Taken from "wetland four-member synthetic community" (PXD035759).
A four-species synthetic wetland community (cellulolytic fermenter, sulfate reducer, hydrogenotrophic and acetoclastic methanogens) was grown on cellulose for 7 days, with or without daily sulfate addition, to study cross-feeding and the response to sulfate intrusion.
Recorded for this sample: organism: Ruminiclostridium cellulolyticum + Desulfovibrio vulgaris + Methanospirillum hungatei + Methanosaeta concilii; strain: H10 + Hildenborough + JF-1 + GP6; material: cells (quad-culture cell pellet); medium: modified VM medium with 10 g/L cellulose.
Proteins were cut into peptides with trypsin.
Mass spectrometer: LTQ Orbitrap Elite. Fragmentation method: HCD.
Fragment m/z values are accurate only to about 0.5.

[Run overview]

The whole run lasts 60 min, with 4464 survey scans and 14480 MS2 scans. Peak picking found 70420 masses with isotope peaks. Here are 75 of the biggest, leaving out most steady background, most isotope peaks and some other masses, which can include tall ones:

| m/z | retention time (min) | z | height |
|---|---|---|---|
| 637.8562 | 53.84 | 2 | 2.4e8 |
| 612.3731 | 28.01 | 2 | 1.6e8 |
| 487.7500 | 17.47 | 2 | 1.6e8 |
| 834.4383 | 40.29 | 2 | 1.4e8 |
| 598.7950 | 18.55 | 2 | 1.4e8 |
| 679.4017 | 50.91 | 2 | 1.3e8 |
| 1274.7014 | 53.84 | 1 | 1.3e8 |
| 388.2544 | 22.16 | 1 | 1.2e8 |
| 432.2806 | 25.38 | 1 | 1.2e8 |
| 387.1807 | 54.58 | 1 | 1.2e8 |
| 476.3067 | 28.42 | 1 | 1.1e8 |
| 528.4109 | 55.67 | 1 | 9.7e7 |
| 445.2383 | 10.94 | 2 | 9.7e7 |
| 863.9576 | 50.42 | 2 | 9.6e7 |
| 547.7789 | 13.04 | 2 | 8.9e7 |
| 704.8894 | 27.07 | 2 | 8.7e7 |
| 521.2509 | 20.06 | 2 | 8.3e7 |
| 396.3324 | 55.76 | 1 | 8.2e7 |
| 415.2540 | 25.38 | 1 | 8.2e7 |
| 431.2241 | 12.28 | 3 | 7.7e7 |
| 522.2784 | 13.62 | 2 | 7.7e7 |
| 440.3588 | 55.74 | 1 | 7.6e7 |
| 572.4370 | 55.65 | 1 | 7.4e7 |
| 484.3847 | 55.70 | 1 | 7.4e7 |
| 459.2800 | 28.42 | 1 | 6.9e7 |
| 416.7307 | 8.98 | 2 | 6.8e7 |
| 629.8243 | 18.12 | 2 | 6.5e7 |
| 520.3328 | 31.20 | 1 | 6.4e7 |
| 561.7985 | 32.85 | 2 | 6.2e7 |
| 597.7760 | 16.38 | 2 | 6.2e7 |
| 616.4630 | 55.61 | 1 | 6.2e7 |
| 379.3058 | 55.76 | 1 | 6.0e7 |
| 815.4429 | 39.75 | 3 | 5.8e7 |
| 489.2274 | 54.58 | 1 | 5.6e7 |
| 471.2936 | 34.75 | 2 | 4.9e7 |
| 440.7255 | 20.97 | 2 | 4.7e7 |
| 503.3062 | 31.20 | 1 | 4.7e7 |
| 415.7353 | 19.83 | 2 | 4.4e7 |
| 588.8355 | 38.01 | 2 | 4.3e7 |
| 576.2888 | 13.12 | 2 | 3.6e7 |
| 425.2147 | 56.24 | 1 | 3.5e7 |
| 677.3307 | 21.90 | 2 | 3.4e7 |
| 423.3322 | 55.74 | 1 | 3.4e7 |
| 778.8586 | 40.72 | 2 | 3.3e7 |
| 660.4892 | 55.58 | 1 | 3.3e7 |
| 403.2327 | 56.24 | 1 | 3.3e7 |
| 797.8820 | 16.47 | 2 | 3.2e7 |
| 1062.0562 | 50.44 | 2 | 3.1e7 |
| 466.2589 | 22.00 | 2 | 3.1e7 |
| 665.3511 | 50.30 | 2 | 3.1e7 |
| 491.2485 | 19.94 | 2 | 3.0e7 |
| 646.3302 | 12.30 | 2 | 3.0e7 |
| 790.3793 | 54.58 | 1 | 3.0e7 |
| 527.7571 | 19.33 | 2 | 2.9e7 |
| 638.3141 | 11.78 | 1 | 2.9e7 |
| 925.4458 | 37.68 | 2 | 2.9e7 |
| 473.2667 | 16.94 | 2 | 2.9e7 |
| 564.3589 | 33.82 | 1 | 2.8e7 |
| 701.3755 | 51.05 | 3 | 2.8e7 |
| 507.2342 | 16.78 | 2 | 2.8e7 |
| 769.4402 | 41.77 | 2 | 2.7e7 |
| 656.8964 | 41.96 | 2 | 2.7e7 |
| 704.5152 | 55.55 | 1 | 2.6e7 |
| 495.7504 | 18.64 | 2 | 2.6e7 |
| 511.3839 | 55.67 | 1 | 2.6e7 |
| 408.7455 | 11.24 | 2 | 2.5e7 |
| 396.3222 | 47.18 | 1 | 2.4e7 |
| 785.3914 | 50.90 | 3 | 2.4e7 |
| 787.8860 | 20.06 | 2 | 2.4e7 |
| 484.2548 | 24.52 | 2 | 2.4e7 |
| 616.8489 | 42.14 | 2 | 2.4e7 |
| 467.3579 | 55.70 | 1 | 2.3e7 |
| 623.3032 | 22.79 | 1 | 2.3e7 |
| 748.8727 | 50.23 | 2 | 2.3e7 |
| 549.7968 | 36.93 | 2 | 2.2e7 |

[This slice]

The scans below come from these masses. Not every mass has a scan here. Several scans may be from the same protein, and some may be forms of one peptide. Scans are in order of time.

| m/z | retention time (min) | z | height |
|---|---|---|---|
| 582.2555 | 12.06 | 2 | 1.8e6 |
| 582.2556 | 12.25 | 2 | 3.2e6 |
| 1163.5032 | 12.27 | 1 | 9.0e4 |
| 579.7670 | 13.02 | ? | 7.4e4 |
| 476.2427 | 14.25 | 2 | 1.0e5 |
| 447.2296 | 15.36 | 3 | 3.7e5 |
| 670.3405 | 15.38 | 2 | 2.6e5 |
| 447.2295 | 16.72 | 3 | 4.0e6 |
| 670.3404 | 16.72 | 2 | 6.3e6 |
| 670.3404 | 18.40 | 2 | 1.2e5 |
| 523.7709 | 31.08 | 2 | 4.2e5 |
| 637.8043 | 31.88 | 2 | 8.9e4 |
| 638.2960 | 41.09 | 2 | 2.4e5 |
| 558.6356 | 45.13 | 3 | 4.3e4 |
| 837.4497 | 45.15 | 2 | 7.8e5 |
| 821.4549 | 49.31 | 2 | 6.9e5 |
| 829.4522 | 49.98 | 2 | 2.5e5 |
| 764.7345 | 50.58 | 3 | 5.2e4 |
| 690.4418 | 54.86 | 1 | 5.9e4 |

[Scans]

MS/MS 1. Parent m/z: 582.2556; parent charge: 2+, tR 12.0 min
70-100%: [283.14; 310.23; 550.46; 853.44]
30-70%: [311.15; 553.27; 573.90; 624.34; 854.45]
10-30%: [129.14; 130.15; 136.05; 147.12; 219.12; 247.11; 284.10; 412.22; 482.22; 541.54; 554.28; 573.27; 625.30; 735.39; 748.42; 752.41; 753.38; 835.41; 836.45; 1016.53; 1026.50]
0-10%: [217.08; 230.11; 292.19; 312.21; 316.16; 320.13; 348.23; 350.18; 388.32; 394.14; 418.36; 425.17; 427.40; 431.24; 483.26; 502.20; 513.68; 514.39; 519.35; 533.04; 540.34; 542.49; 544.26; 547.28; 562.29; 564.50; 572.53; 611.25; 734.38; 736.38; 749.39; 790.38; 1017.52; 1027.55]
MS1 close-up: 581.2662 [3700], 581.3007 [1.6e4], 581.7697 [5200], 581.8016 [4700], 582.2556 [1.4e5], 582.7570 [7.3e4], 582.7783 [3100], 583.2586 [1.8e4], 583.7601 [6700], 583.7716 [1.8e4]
Best hit: M(ox)YTQAAGDYK - 0.99
Labelled peaks: a2 (283.14), y8 (853.44), y2 (310.23), y6 (624.34), y5 (553.27), y7 (752.41), y4 (482.22), y7-NH3 (735.39), y1 (147.12), b3 (412.22), p-H2O 2+ (573.27), y9 (1016.53), y1-H2O (129.14), y8-H2O (835.41), y6 M+1 (625.30), y5 M+1 (554.28), immonium Y (136.05), y7 M+1 (753.38), y8-H2O 2+ (418.36), y3 (425.17), y7-NH3 M+1 (736.38), y4 M+1 (483.26), y8 2+ (427.40), b5 (611.25), b3-H2O (394.14), y7-H2O (734.38), y2-H2O (292.19), b4 (540.34)

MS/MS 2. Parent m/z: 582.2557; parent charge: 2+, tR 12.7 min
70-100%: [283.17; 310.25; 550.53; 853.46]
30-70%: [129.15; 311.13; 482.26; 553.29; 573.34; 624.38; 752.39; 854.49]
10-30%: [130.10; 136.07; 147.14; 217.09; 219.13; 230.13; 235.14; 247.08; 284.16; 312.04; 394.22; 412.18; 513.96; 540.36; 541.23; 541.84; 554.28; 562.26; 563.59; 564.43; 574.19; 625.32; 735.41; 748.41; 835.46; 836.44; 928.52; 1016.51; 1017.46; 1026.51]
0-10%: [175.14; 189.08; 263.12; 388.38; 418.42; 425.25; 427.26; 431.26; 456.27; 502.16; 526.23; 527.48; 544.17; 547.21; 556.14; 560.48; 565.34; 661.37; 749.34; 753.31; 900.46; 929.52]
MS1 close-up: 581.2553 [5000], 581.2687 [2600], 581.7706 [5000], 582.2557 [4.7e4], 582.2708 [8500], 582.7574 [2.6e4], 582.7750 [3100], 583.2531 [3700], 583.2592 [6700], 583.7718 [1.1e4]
The same precursor as scan 1. The peaks in common include scan 1's y3, y4, y5, y6, y7, y8, y8 2+ and y9.
Best hit: M(ox)YTQAAGDYK - 0.99
Labelled peaks: y8 (853.46), a2 (283.17), y2 (310.25), p-H2O 2+ (573.34), y6 (624.38), y5 (553.29), y8 M+1 (854.49), y4 (482.26), y7 (752.39), y1-H2O (129.15), y1 (147.14), y9 (1016.51), immonium Y (136.07), b3 (412.18), y8-H2O (835.46), y6 M+1 (625.32), y5 M+1 (554.28), b3-H2O (394.22), b4 (540.36), y3 (425.25), y7 M+1 (753.31), y8 2+ (427.26)

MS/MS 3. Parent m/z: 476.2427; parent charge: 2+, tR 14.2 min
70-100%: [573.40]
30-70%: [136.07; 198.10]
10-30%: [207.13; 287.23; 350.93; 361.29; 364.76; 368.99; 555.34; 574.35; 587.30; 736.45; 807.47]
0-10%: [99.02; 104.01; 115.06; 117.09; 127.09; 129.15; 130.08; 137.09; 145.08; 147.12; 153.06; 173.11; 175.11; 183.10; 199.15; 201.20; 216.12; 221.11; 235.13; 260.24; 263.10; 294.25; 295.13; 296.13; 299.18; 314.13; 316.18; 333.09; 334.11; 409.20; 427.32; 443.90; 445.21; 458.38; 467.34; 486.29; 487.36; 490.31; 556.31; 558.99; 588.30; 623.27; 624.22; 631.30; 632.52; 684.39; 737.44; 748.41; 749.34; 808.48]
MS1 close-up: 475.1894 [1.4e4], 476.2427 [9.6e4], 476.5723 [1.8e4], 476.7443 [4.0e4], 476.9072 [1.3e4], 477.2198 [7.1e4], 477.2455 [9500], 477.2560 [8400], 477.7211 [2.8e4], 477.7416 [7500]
Best hit: GSAYPDTLK - 0.99
Labelled peaks: y5 (573.40), immonium Y (136.07), b3-H2O (198.10), y5 M+1 (574.35), y3 (361.29), y6 (736.45), y5-H2O (555.34), y7 (807.47), y5 2+ (287.23), y6 2+ (368.99), p-H2O 2+ (467.34), b2 (145.08), b3 (216.12), a2 (117.09), y1 (147.12), y6 M+1 (737.44), y1-NH3 (130.08), y2 (260.24), y1-H2O (129.15), y7 M+1 (808.48), b2-H2O (127.09)

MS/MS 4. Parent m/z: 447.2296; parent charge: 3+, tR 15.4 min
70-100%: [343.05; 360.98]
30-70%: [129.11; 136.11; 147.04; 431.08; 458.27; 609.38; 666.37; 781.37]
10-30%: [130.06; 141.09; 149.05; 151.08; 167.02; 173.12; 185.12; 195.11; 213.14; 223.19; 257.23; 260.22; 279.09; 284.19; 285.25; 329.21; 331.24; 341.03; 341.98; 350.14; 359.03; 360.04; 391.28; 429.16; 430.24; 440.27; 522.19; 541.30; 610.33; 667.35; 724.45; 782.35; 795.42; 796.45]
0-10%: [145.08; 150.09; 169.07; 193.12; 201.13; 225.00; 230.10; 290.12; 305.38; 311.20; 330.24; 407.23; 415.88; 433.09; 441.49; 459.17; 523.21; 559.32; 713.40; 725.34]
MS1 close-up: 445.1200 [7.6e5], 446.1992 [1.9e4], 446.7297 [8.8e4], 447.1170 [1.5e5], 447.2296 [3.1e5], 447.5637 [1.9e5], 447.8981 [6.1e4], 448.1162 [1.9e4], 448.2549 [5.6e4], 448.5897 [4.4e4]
Best hit: KTVETDGYDAIK - 0.99
Labelled peaks: immonium Y (136.11), y6 (666.37), y7 (781.37), y5 (609.38), y1 (147.04), y1-H2O (129.11), b4 (458.27), y3 (331.24), b3 (329.21), y2 (260.22), y7 M+1 (782.35), b4-H2O (440.27), y6 M+1 (667.35), y5 M+1 (610.33), y7 2+ (391.28), b2-NH3 (213.14), b3-H2O (311.20), b2 or b4 2+ (230.10), b4 M+1 (459.17), b5 (559.32), b7-H2O (713.40)

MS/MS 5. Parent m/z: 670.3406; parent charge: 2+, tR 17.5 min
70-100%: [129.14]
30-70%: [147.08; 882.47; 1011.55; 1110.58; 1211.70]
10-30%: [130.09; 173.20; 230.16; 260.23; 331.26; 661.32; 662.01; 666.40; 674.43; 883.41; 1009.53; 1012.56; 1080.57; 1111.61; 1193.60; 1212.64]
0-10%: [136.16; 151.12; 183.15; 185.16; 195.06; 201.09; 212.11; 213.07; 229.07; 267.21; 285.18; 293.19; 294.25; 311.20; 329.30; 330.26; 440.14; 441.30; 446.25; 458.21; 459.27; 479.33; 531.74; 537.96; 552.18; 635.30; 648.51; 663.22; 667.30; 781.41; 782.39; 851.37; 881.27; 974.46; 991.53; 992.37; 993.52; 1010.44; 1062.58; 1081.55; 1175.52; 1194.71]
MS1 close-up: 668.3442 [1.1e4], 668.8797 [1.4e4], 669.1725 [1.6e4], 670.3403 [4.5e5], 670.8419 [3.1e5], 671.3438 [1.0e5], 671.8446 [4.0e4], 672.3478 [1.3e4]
Same neutral mass as scan 4, at another charge, but 2 min later. Recurring here: scan 4's b3, b4, y1, y2, y3, y6 and y7.
Best hit: KTVETDGYDAIK - 0.99
Labelled peaks: y1-H2O (129.14), y11 (1211.70), y9 (1011.55), y10 (1110.58), y1 (147.08), y8 (882.47), b10 (1080.57), p-H2O 2+ (661.32), y11 M+1 (1212.64), b9 (1009.53), y6 (666.40), b11 (1193.60), y3 (331.26), y10 M+1 (1111.61), y2 (260.23), b2 (230.16), y8 M+1 (883.41), y9 M+1 (1012.56), b6 (674.43), b10 M+1 (1081.55), b11 M+1 (1194.71), y7 (781.41), b4 (458.21), y9-H2O (993.52), b2-H2O (212.11), b9 M+1 (1010.44), y4 (446.25), y6-H2O (648.51), b3-H2O (311.20), b3 (329.30), b10-H2O (1062.58), b11-H2O (1175.52), b9-H2O (991.53), immonium Y (136.16), y6 M+1 (667.30), y7 M+1 (782.39)

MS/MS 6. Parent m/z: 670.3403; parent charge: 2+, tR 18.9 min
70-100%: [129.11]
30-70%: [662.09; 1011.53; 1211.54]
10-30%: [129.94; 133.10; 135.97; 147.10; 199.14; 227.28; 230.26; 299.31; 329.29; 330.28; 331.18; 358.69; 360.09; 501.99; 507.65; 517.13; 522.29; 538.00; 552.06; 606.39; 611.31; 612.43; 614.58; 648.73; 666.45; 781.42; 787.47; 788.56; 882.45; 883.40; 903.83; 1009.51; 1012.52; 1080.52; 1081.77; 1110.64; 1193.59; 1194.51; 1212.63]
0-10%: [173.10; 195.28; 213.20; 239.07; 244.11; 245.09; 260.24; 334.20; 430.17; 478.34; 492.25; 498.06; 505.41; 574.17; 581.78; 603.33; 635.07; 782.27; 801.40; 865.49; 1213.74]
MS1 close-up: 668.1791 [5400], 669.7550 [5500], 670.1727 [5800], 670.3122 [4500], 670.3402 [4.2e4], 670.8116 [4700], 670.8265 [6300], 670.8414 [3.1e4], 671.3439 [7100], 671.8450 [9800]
Same precursor as scan 5. Recurring here: that scan's y2, y3, y6, y7, y8, y9, y10 and y11.
Best hit: KTVETDGYDAIK - 0.99
Labelled peaks: y1-H2O (129.11), y11 (1211.54), y9 (1011.53), b10 (1080.52), b11 (1193.59), y10 (1110.64), y1 (147.10), y9 M+1 (1012.52), b3 (329.29), y6 (666.45), b11 M+1 (1194.51), y11 M+1 (1212.63), b9 (1009.51), y3 (331.18), y11 2+ (606.39), y7 (781.42), y8 (882.45), b2 (230.26), b2-NH3 (213.20), y2 (260.24), b9 2+ (505.41), y8-NH3 (865.49)

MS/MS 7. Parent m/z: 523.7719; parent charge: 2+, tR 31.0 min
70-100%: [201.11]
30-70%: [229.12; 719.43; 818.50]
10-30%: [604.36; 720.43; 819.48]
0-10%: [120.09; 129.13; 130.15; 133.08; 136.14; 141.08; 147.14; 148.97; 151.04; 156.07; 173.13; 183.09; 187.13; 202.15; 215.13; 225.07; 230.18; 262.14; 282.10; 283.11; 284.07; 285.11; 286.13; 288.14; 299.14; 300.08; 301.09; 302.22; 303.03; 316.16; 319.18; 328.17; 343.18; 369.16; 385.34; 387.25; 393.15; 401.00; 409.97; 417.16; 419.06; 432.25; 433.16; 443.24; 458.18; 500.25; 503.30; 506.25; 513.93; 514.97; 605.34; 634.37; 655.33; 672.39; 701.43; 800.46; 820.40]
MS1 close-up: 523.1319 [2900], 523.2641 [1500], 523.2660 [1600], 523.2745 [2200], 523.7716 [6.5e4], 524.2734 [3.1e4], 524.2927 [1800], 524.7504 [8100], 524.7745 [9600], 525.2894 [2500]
Best hit: DIVDTALGN(deam)K - 0.99
Labelled peaks: a2 (201.11), y8 (818.50), y7 (719.43), b2 (229.12), y8 M+1 (819.48), y6 (604.36), y7 M+1 (720.43), y3 (319.18), y4 (432.25), y5 (503.30), y3-H2O (301.09), y6 M+1 (605.34), y8-H2O (800.46), y1-H2O (129.13), y7-H2O (701.43), y1 (147.14), y2 (262.14), y4 M+1 (433.16)

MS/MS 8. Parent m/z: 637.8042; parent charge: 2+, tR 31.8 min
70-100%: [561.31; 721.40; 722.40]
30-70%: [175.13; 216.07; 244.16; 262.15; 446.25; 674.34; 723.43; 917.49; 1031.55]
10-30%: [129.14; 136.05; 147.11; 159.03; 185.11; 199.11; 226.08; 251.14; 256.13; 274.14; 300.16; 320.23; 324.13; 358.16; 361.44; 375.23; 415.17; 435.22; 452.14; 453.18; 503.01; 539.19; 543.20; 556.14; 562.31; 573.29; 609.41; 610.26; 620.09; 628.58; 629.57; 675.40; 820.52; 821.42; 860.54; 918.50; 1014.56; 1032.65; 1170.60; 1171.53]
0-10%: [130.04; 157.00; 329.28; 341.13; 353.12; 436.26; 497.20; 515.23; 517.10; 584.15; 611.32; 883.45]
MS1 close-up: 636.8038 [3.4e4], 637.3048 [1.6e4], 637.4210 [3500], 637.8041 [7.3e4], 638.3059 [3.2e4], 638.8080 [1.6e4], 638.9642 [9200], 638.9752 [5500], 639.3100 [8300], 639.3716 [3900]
Best hit: NENGWLDAIDK - 0.99
Labelled peaks: y5 (561.31), y6 (674.34), y9 (1031.55), b2 (244.16), a2 (216.07), y8 (917.49), y4 (446.25), y2 (262.15), y9 M+1 (1032.65), b2-H2O (226.08), y8 M+1 (918.50), y3 (375.23), y5 M+1 (562.31), b3 (358.16), y1 (147.11), y7 (860.54), immonium W (159.03), y6 M+1 (675.40), b4 (415.17), y1-H2O (129.14), a5 (573.29), b3-NH3 (341.13), b5-NH3 (584.15), b8-NH3 (883.45)

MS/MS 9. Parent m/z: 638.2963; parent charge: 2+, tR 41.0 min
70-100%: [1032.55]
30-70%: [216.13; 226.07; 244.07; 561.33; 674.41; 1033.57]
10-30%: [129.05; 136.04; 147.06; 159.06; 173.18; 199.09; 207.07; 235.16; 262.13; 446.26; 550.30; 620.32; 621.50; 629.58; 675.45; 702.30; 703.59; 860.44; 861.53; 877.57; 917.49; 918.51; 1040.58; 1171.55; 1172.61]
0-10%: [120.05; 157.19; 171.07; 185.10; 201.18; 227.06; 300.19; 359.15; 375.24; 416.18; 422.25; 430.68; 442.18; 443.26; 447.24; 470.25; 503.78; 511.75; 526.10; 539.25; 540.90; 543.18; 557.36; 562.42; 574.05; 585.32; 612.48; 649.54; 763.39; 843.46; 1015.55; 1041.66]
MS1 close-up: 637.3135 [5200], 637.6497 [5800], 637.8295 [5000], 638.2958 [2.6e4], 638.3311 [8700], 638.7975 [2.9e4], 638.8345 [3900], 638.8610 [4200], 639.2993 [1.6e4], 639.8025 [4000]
Compared with scan 8, this peptide measures about 0.98 Da heavier. Recurring here: that scan's y1, y2, y3, y4, y5, y6, y7 and y8.
Best hit: NEN(deam)GWLDAIDK - 0.99
Labelled peaks: y9 (1032.55), y6 (674.41), y9 M+1 (1033.57), a2 (216.13), b2 (244.07), y5 (561.33), b2-H2O (226.07), y2 (262.13), y8 (917.49), p-H2O 2+ (629.58), y7 (860.44), y4 (446.26), y1-H2O (129.05), y1 (147.06), immonium W (159.06), y6 M+1 (675.45), y8 M+1 (918.51), y7 M+1 (861.53), y5 M+1 (562.42), y9-NH3 (1015.55), y3 (375.24), y7 2+ (430.68), y5-H2O (543.18), y4 M+1 (447.24), b4 (416.18), b3 (359.15), b5-NH3 (585.32), y7-NH3 (843.46)

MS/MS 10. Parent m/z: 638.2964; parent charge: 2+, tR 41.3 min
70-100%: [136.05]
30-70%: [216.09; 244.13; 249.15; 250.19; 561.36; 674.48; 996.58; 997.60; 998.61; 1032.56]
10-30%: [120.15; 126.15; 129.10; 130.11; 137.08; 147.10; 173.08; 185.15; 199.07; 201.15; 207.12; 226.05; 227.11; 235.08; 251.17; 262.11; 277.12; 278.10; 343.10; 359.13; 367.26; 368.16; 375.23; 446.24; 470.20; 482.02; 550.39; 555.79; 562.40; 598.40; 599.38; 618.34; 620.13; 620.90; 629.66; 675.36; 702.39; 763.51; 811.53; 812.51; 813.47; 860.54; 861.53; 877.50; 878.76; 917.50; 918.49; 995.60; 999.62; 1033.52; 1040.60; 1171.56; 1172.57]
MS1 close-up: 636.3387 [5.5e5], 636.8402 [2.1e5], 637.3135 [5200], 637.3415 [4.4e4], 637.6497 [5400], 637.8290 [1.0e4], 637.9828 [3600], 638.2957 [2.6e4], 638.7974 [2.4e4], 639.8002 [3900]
The same precursor as scan 9 and at about the same time. The peaks in common include scan 9's y2, y3, y4, y5, y6, y7, y8 and y9.
Best hit: NEN(deam)GWLDAIDK - 0.99
Labelled peaks: y9 (1032.56), y6 (674.48), a2 (216.09), y5 (561.36), b2 (244.13), y8 (917.50), y9 M+1 (1033.52), y1-H2O (129.10), y2 (262.11), y7 (860.54), b2-H2O (226.05), y4 (446.24), y3 (375.23), y6 M+1 (675.36), y8 M+1 (918.49), y5 M+1 (562.40), y1 (147.10), y7 M+1 (861.53), b3 (359.13)

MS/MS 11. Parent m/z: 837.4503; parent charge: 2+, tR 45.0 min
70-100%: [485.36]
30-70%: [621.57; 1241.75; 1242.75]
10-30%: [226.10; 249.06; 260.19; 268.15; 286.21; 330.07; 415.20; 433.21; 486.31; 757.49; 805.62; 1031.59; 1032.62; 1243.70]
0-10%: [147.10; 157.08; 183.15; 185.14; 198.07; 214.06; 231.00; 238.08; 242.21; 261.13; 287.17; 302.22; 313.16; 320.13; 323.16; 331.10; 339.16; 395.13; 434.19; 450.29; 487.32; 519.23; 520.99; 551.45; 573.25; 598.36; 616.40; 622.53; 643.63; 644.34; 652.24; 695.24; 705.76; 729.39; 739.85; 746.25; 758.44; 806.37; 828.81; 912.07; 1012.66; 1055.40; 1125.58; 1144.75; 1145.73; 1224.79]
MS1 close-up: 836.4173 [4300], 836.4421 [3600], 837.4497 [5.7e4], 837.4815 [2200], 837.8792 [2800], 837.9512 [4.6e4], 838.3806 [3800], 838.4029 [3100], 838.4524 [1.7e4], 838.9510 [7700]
Best hit: IATM(ox)PLGSW(diox)AIPQIK - 0.85
Labelled peaks: y4 (485.36), y11 (1241.75), y11 M+1 (1242.75), y11 2+ (621.57), y4 M+1 (486.31), y9 (1031.59), b3-H2O (268.15), b3 (286.21), b4-H2O (415.20), y9 M+1 (1032.62), b4 (433.21), y2 (260.19), y10 (1144.75), b2 (185.14), y5 (598.36), y10 M+1 (1145.73), a2 (157.08), y2-H2O (242.21), y1 (147.10), y11-NH3 (1224.79)

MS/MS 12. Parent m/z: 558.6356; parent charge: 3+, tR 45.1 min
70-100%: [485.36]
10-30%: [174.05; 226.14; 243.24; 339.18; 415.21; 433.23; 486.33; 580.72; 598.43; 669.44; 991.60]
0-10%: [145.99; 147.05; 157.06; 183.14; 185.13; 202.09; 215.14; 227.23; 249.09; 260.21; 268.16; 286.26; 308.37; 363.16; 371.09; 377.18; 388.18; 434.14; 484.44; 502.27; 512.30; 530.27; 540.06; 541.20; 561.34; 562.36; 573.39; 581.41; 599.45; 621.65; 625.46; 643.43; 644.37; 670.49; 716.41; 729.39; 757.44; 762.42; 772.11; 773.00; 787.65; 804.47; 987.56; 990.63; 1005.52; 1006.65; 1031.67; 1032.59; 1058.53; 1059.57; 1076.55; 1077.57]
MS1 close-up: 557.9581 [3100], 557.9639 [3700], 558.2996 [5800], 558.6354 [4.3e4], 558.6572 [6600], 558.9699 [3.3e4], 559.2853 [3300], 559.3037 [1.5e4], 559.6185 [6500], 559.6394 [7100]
The same neutral mass as scan 11, at another charge and at about the same time. Recurring here: scan 11's b2, b3, b4, y1, y2, y4, y5 and y9.
Best hit: IATM(ox)PLGSW(diox)AIPQIK - 0.85
Labelled peaks: y4 (485.36), y4 M+1 (486.33), y2-NH3 or y4 2+ (243.24), y6 (669.44), y5 (598.43), b4 (433.23), b4-H2O (415.21), y6 M+1 (670.49), a2 (157.06), y2 (260.21), y9 (1031.67), y5-NH3 (581.41), b10 (1076.55), y5 M+1 (599.45), b5 (530.27), b6 (643.43), b9 (1005.52), b2 (185.13), y1 (147.05), a5 (502.27), b3 (286.26), b3-H2O (268.16), b10-H2O (1058.53), b10 M+1 (1077.57), b6-H2O (625.46), b10-H2O M+1 (1059.57), b5-H2O (512.30)

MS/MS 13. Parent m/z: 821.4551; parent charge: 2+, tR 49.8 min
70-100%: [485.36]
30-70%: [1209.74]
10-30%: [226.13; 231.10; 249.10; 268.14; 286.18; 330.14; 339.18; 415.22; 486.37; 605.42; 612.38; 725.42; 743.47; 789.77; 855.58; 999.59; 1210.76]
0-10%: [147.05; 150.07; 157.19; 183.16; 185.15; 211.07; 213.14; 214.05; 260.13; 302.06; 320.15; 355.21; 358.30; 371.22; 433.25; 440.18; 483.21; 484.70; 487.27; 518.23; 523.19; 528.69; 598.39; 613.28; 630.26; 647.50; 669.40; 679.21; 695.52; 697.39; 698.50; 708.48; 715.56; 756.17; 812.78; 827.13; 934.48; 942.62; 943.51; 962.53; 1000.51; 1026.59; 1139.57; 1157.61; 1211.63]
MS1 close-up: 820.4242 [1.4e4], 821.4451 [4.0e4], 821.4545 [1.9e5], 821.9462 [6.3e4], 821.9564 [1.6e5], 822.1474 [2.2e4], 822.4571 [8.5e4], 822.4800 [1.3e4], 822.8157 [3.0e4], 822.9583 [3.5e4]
Against scan 12, the neutral mass is about 31.99 Da lighter. The peaks in common include scan 12's b2, b3, b4, y1, y2, y4, y5 and y6. Moved by the same mass: scan 12's y9 to 999.59.
Best hit: IATM(ox)PLGSWAIPQIK - 0.99
Labelled peaks: y4 (485.36), y11 (1209.74), y11 M+1 (1210.76), y9 (999.59), b3 (286.18), b3-H2O (268.14), b4-H2O (415.22), y4 M+1 (486.37), y11 2+ (605.42), y7 (855.58), b2 (185.15), b4 (433.25), y5 (598.39), y8 (942.62), y2 (260.13), y9 M+1 (1000.51), y1 (147.05), y6 (669.40), a2 (157.19), y3-NH3 (371.22), b10-H2O (1026.59), y8 M+1 (943.51), b11-H2O (1139.57), b11 (1157.61)

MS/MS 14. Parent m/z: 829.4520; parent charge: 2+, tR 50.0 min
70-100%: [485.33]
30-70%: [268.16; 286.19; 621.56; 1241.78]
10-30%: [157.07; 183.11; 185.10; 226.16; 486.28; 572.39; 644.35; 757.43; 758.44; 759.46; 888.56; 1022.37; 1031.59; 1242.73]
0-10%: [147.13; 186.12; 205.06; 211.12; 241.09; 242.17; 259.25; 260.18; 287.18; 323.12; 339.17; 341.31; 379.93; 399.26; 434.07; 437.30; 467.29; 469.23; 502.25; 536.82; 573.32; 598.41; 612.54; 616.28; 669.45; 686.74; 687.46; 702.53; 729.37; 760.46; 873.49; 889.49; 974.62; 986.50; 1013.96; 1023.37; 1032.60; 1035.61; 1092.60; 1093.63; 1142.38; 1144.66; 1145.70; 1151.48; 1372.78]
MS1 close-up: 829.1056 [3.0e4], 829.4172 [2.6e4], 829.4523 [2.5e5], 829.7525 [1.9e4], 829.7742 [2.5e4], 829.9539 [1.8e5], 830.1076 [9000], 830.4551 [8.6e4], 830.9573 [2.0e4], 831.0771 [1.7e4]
Against scan 12, this peptide measures about 16.00 Da lighter. Recurring here: scan 12's b2, b3, y1, y2, y4, y5, y6 and y9.
Best hit: IATMPLGSW(diox)AIPQIK - 0.85
Labelled peaks: y4 (485.33), b3 (286.19), y11 (1241.78), y11 2+ (621.56), b3-H2O (268.16), y11 M+1 (1242.73), y9 (1031.59), b2 (185.10), a2 (157.07), y5 (598.41), y2 (260.18), y9 M+1 (1032.60), b4-H2O (399.26), y2-H2O (242.17), y10 (1144.66), y8 (974.62), y6 (669.45), y1 (147.13), y12 (1372.78), y4-H2O (467.29)

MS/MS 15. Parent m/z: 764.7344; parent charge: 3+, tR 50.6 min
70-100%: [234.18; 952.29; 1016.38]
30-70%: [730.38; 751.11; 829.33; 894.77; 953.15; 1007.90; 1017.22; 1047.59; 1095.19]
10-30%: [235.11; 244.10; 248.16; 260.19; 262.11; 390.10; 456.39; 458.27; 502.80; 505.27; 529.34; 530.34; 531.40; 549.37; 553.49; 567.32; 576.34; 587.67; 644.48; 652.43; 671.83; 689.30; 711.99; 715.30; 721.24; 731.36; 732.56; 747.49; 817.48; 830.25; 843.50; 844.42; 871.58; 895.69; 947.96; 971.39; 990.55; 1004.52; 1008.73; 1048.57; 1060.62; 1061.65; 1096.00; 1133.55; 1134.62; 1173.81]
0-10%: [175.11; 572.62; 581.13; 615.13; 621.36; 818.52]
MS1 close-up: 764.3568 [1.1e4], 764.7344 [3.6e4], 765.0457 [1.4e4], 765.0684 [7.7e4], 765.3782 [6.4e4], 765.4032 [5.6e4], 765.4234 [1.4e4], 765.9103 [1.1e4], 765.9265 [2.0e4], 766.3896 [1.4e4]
Best hit: NFQDMGVTLLIDKGAINDVTK - 0.99
Labelled peaks: y19 2+ (1016.38), a2 (234.18), y18 2+ (952.29), y16 2+ (829.33), y17 2+ (894.77), y14 2+ (751.11), b2 (262.11), y10 (1060.62), b4 (505.27), y10 M+1 (1061.65), b3 (390.10), y2 (248.16), y11 (1173.81), y8 (817.48), y5 (576.34), y11 2+ (587.67), y6 (689.30)

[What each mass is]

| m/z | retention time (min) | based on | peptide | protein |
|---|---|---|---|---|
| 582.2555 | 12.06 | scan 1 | M(ox)YTQAAGDYK | Extracellular solute-binding protein family 1 (B8I8V9) |
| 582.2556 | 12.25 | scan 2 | M(ox)YTQAAGDYK | Extracellular solute-binding protein family 1 (B8I8V9) |
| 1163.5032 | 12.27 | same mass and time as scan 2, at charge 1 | M(ox)YTQAAGDYK | Extracellular solute-binding protein family 1 (B8I8V9) |
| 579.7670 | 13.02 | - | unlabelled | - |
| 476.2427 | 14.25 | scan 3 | GSAYPDTLK | Extracellular solute-binding protein family 1 (B8I8V9) |
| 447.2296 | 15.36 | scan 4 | KTVETDGYDAIK | rplC |
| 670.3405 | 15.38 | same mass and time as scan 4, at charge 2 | KTVETDGYDAIK | rplC |
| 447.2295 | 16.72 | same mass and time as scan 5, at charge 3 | KTVETDGYDAIK | rplC |
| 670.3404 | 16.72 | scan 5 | KTVETDGYDAIK | rplC |
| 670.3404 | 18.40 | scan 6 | KTVETDGYDAIK | rplC |
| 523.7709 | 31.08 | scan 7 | DIVDTALGN(deam)K | Extracellular solute-binding protein family 1 (B8I8V9) |
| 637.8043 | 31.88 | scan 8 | NENGWLDAIDK | Extracellular solute-binding protein family 1 (B8I8V9) |
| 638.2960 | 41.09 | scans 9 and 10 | NEN(deam)GWLDAIDK | Extracellular solute-binding protein family 1 (B8I8V9) |
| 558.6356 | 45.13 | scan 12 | IATM(ox)PLGSW(diox)AIPQIK | Extracellular solute-binding protein family 1 (B8I8V9) |
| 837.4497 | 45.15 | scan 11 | IATM(ox)PLGSW(diox)AIPQIK | Extracellular solute-binding protein family 1 (B8I8V9) |
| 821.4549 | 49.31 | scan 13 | IATM(ox)PLGSWAIPQIK | Extracellular solute-binding protein family 1 (B8I8V9) |
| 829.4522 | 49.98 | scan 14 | IATMPLGSW(diox)AIPQIK | Extracellular solute-binding protein family 1 (B8I8V9) |
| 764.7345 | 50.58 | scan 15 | NFQDMGVTLLIDKGAINDVTK | Extracellular solute-binding protein family 1 (B8I8V9) |
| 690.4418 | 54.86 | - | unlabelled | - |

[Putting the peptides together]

- Scans 1, 2, 3, 7, 8, 9, 10, 11, 12, 13, 14 and 15: 6 peptides of Extracellular solute-binding protein family 1 (Ccel_2997, B8I8V9). These scans cover residues 286-300, 322-331, 369-409 and 423-432 of its 462 residues.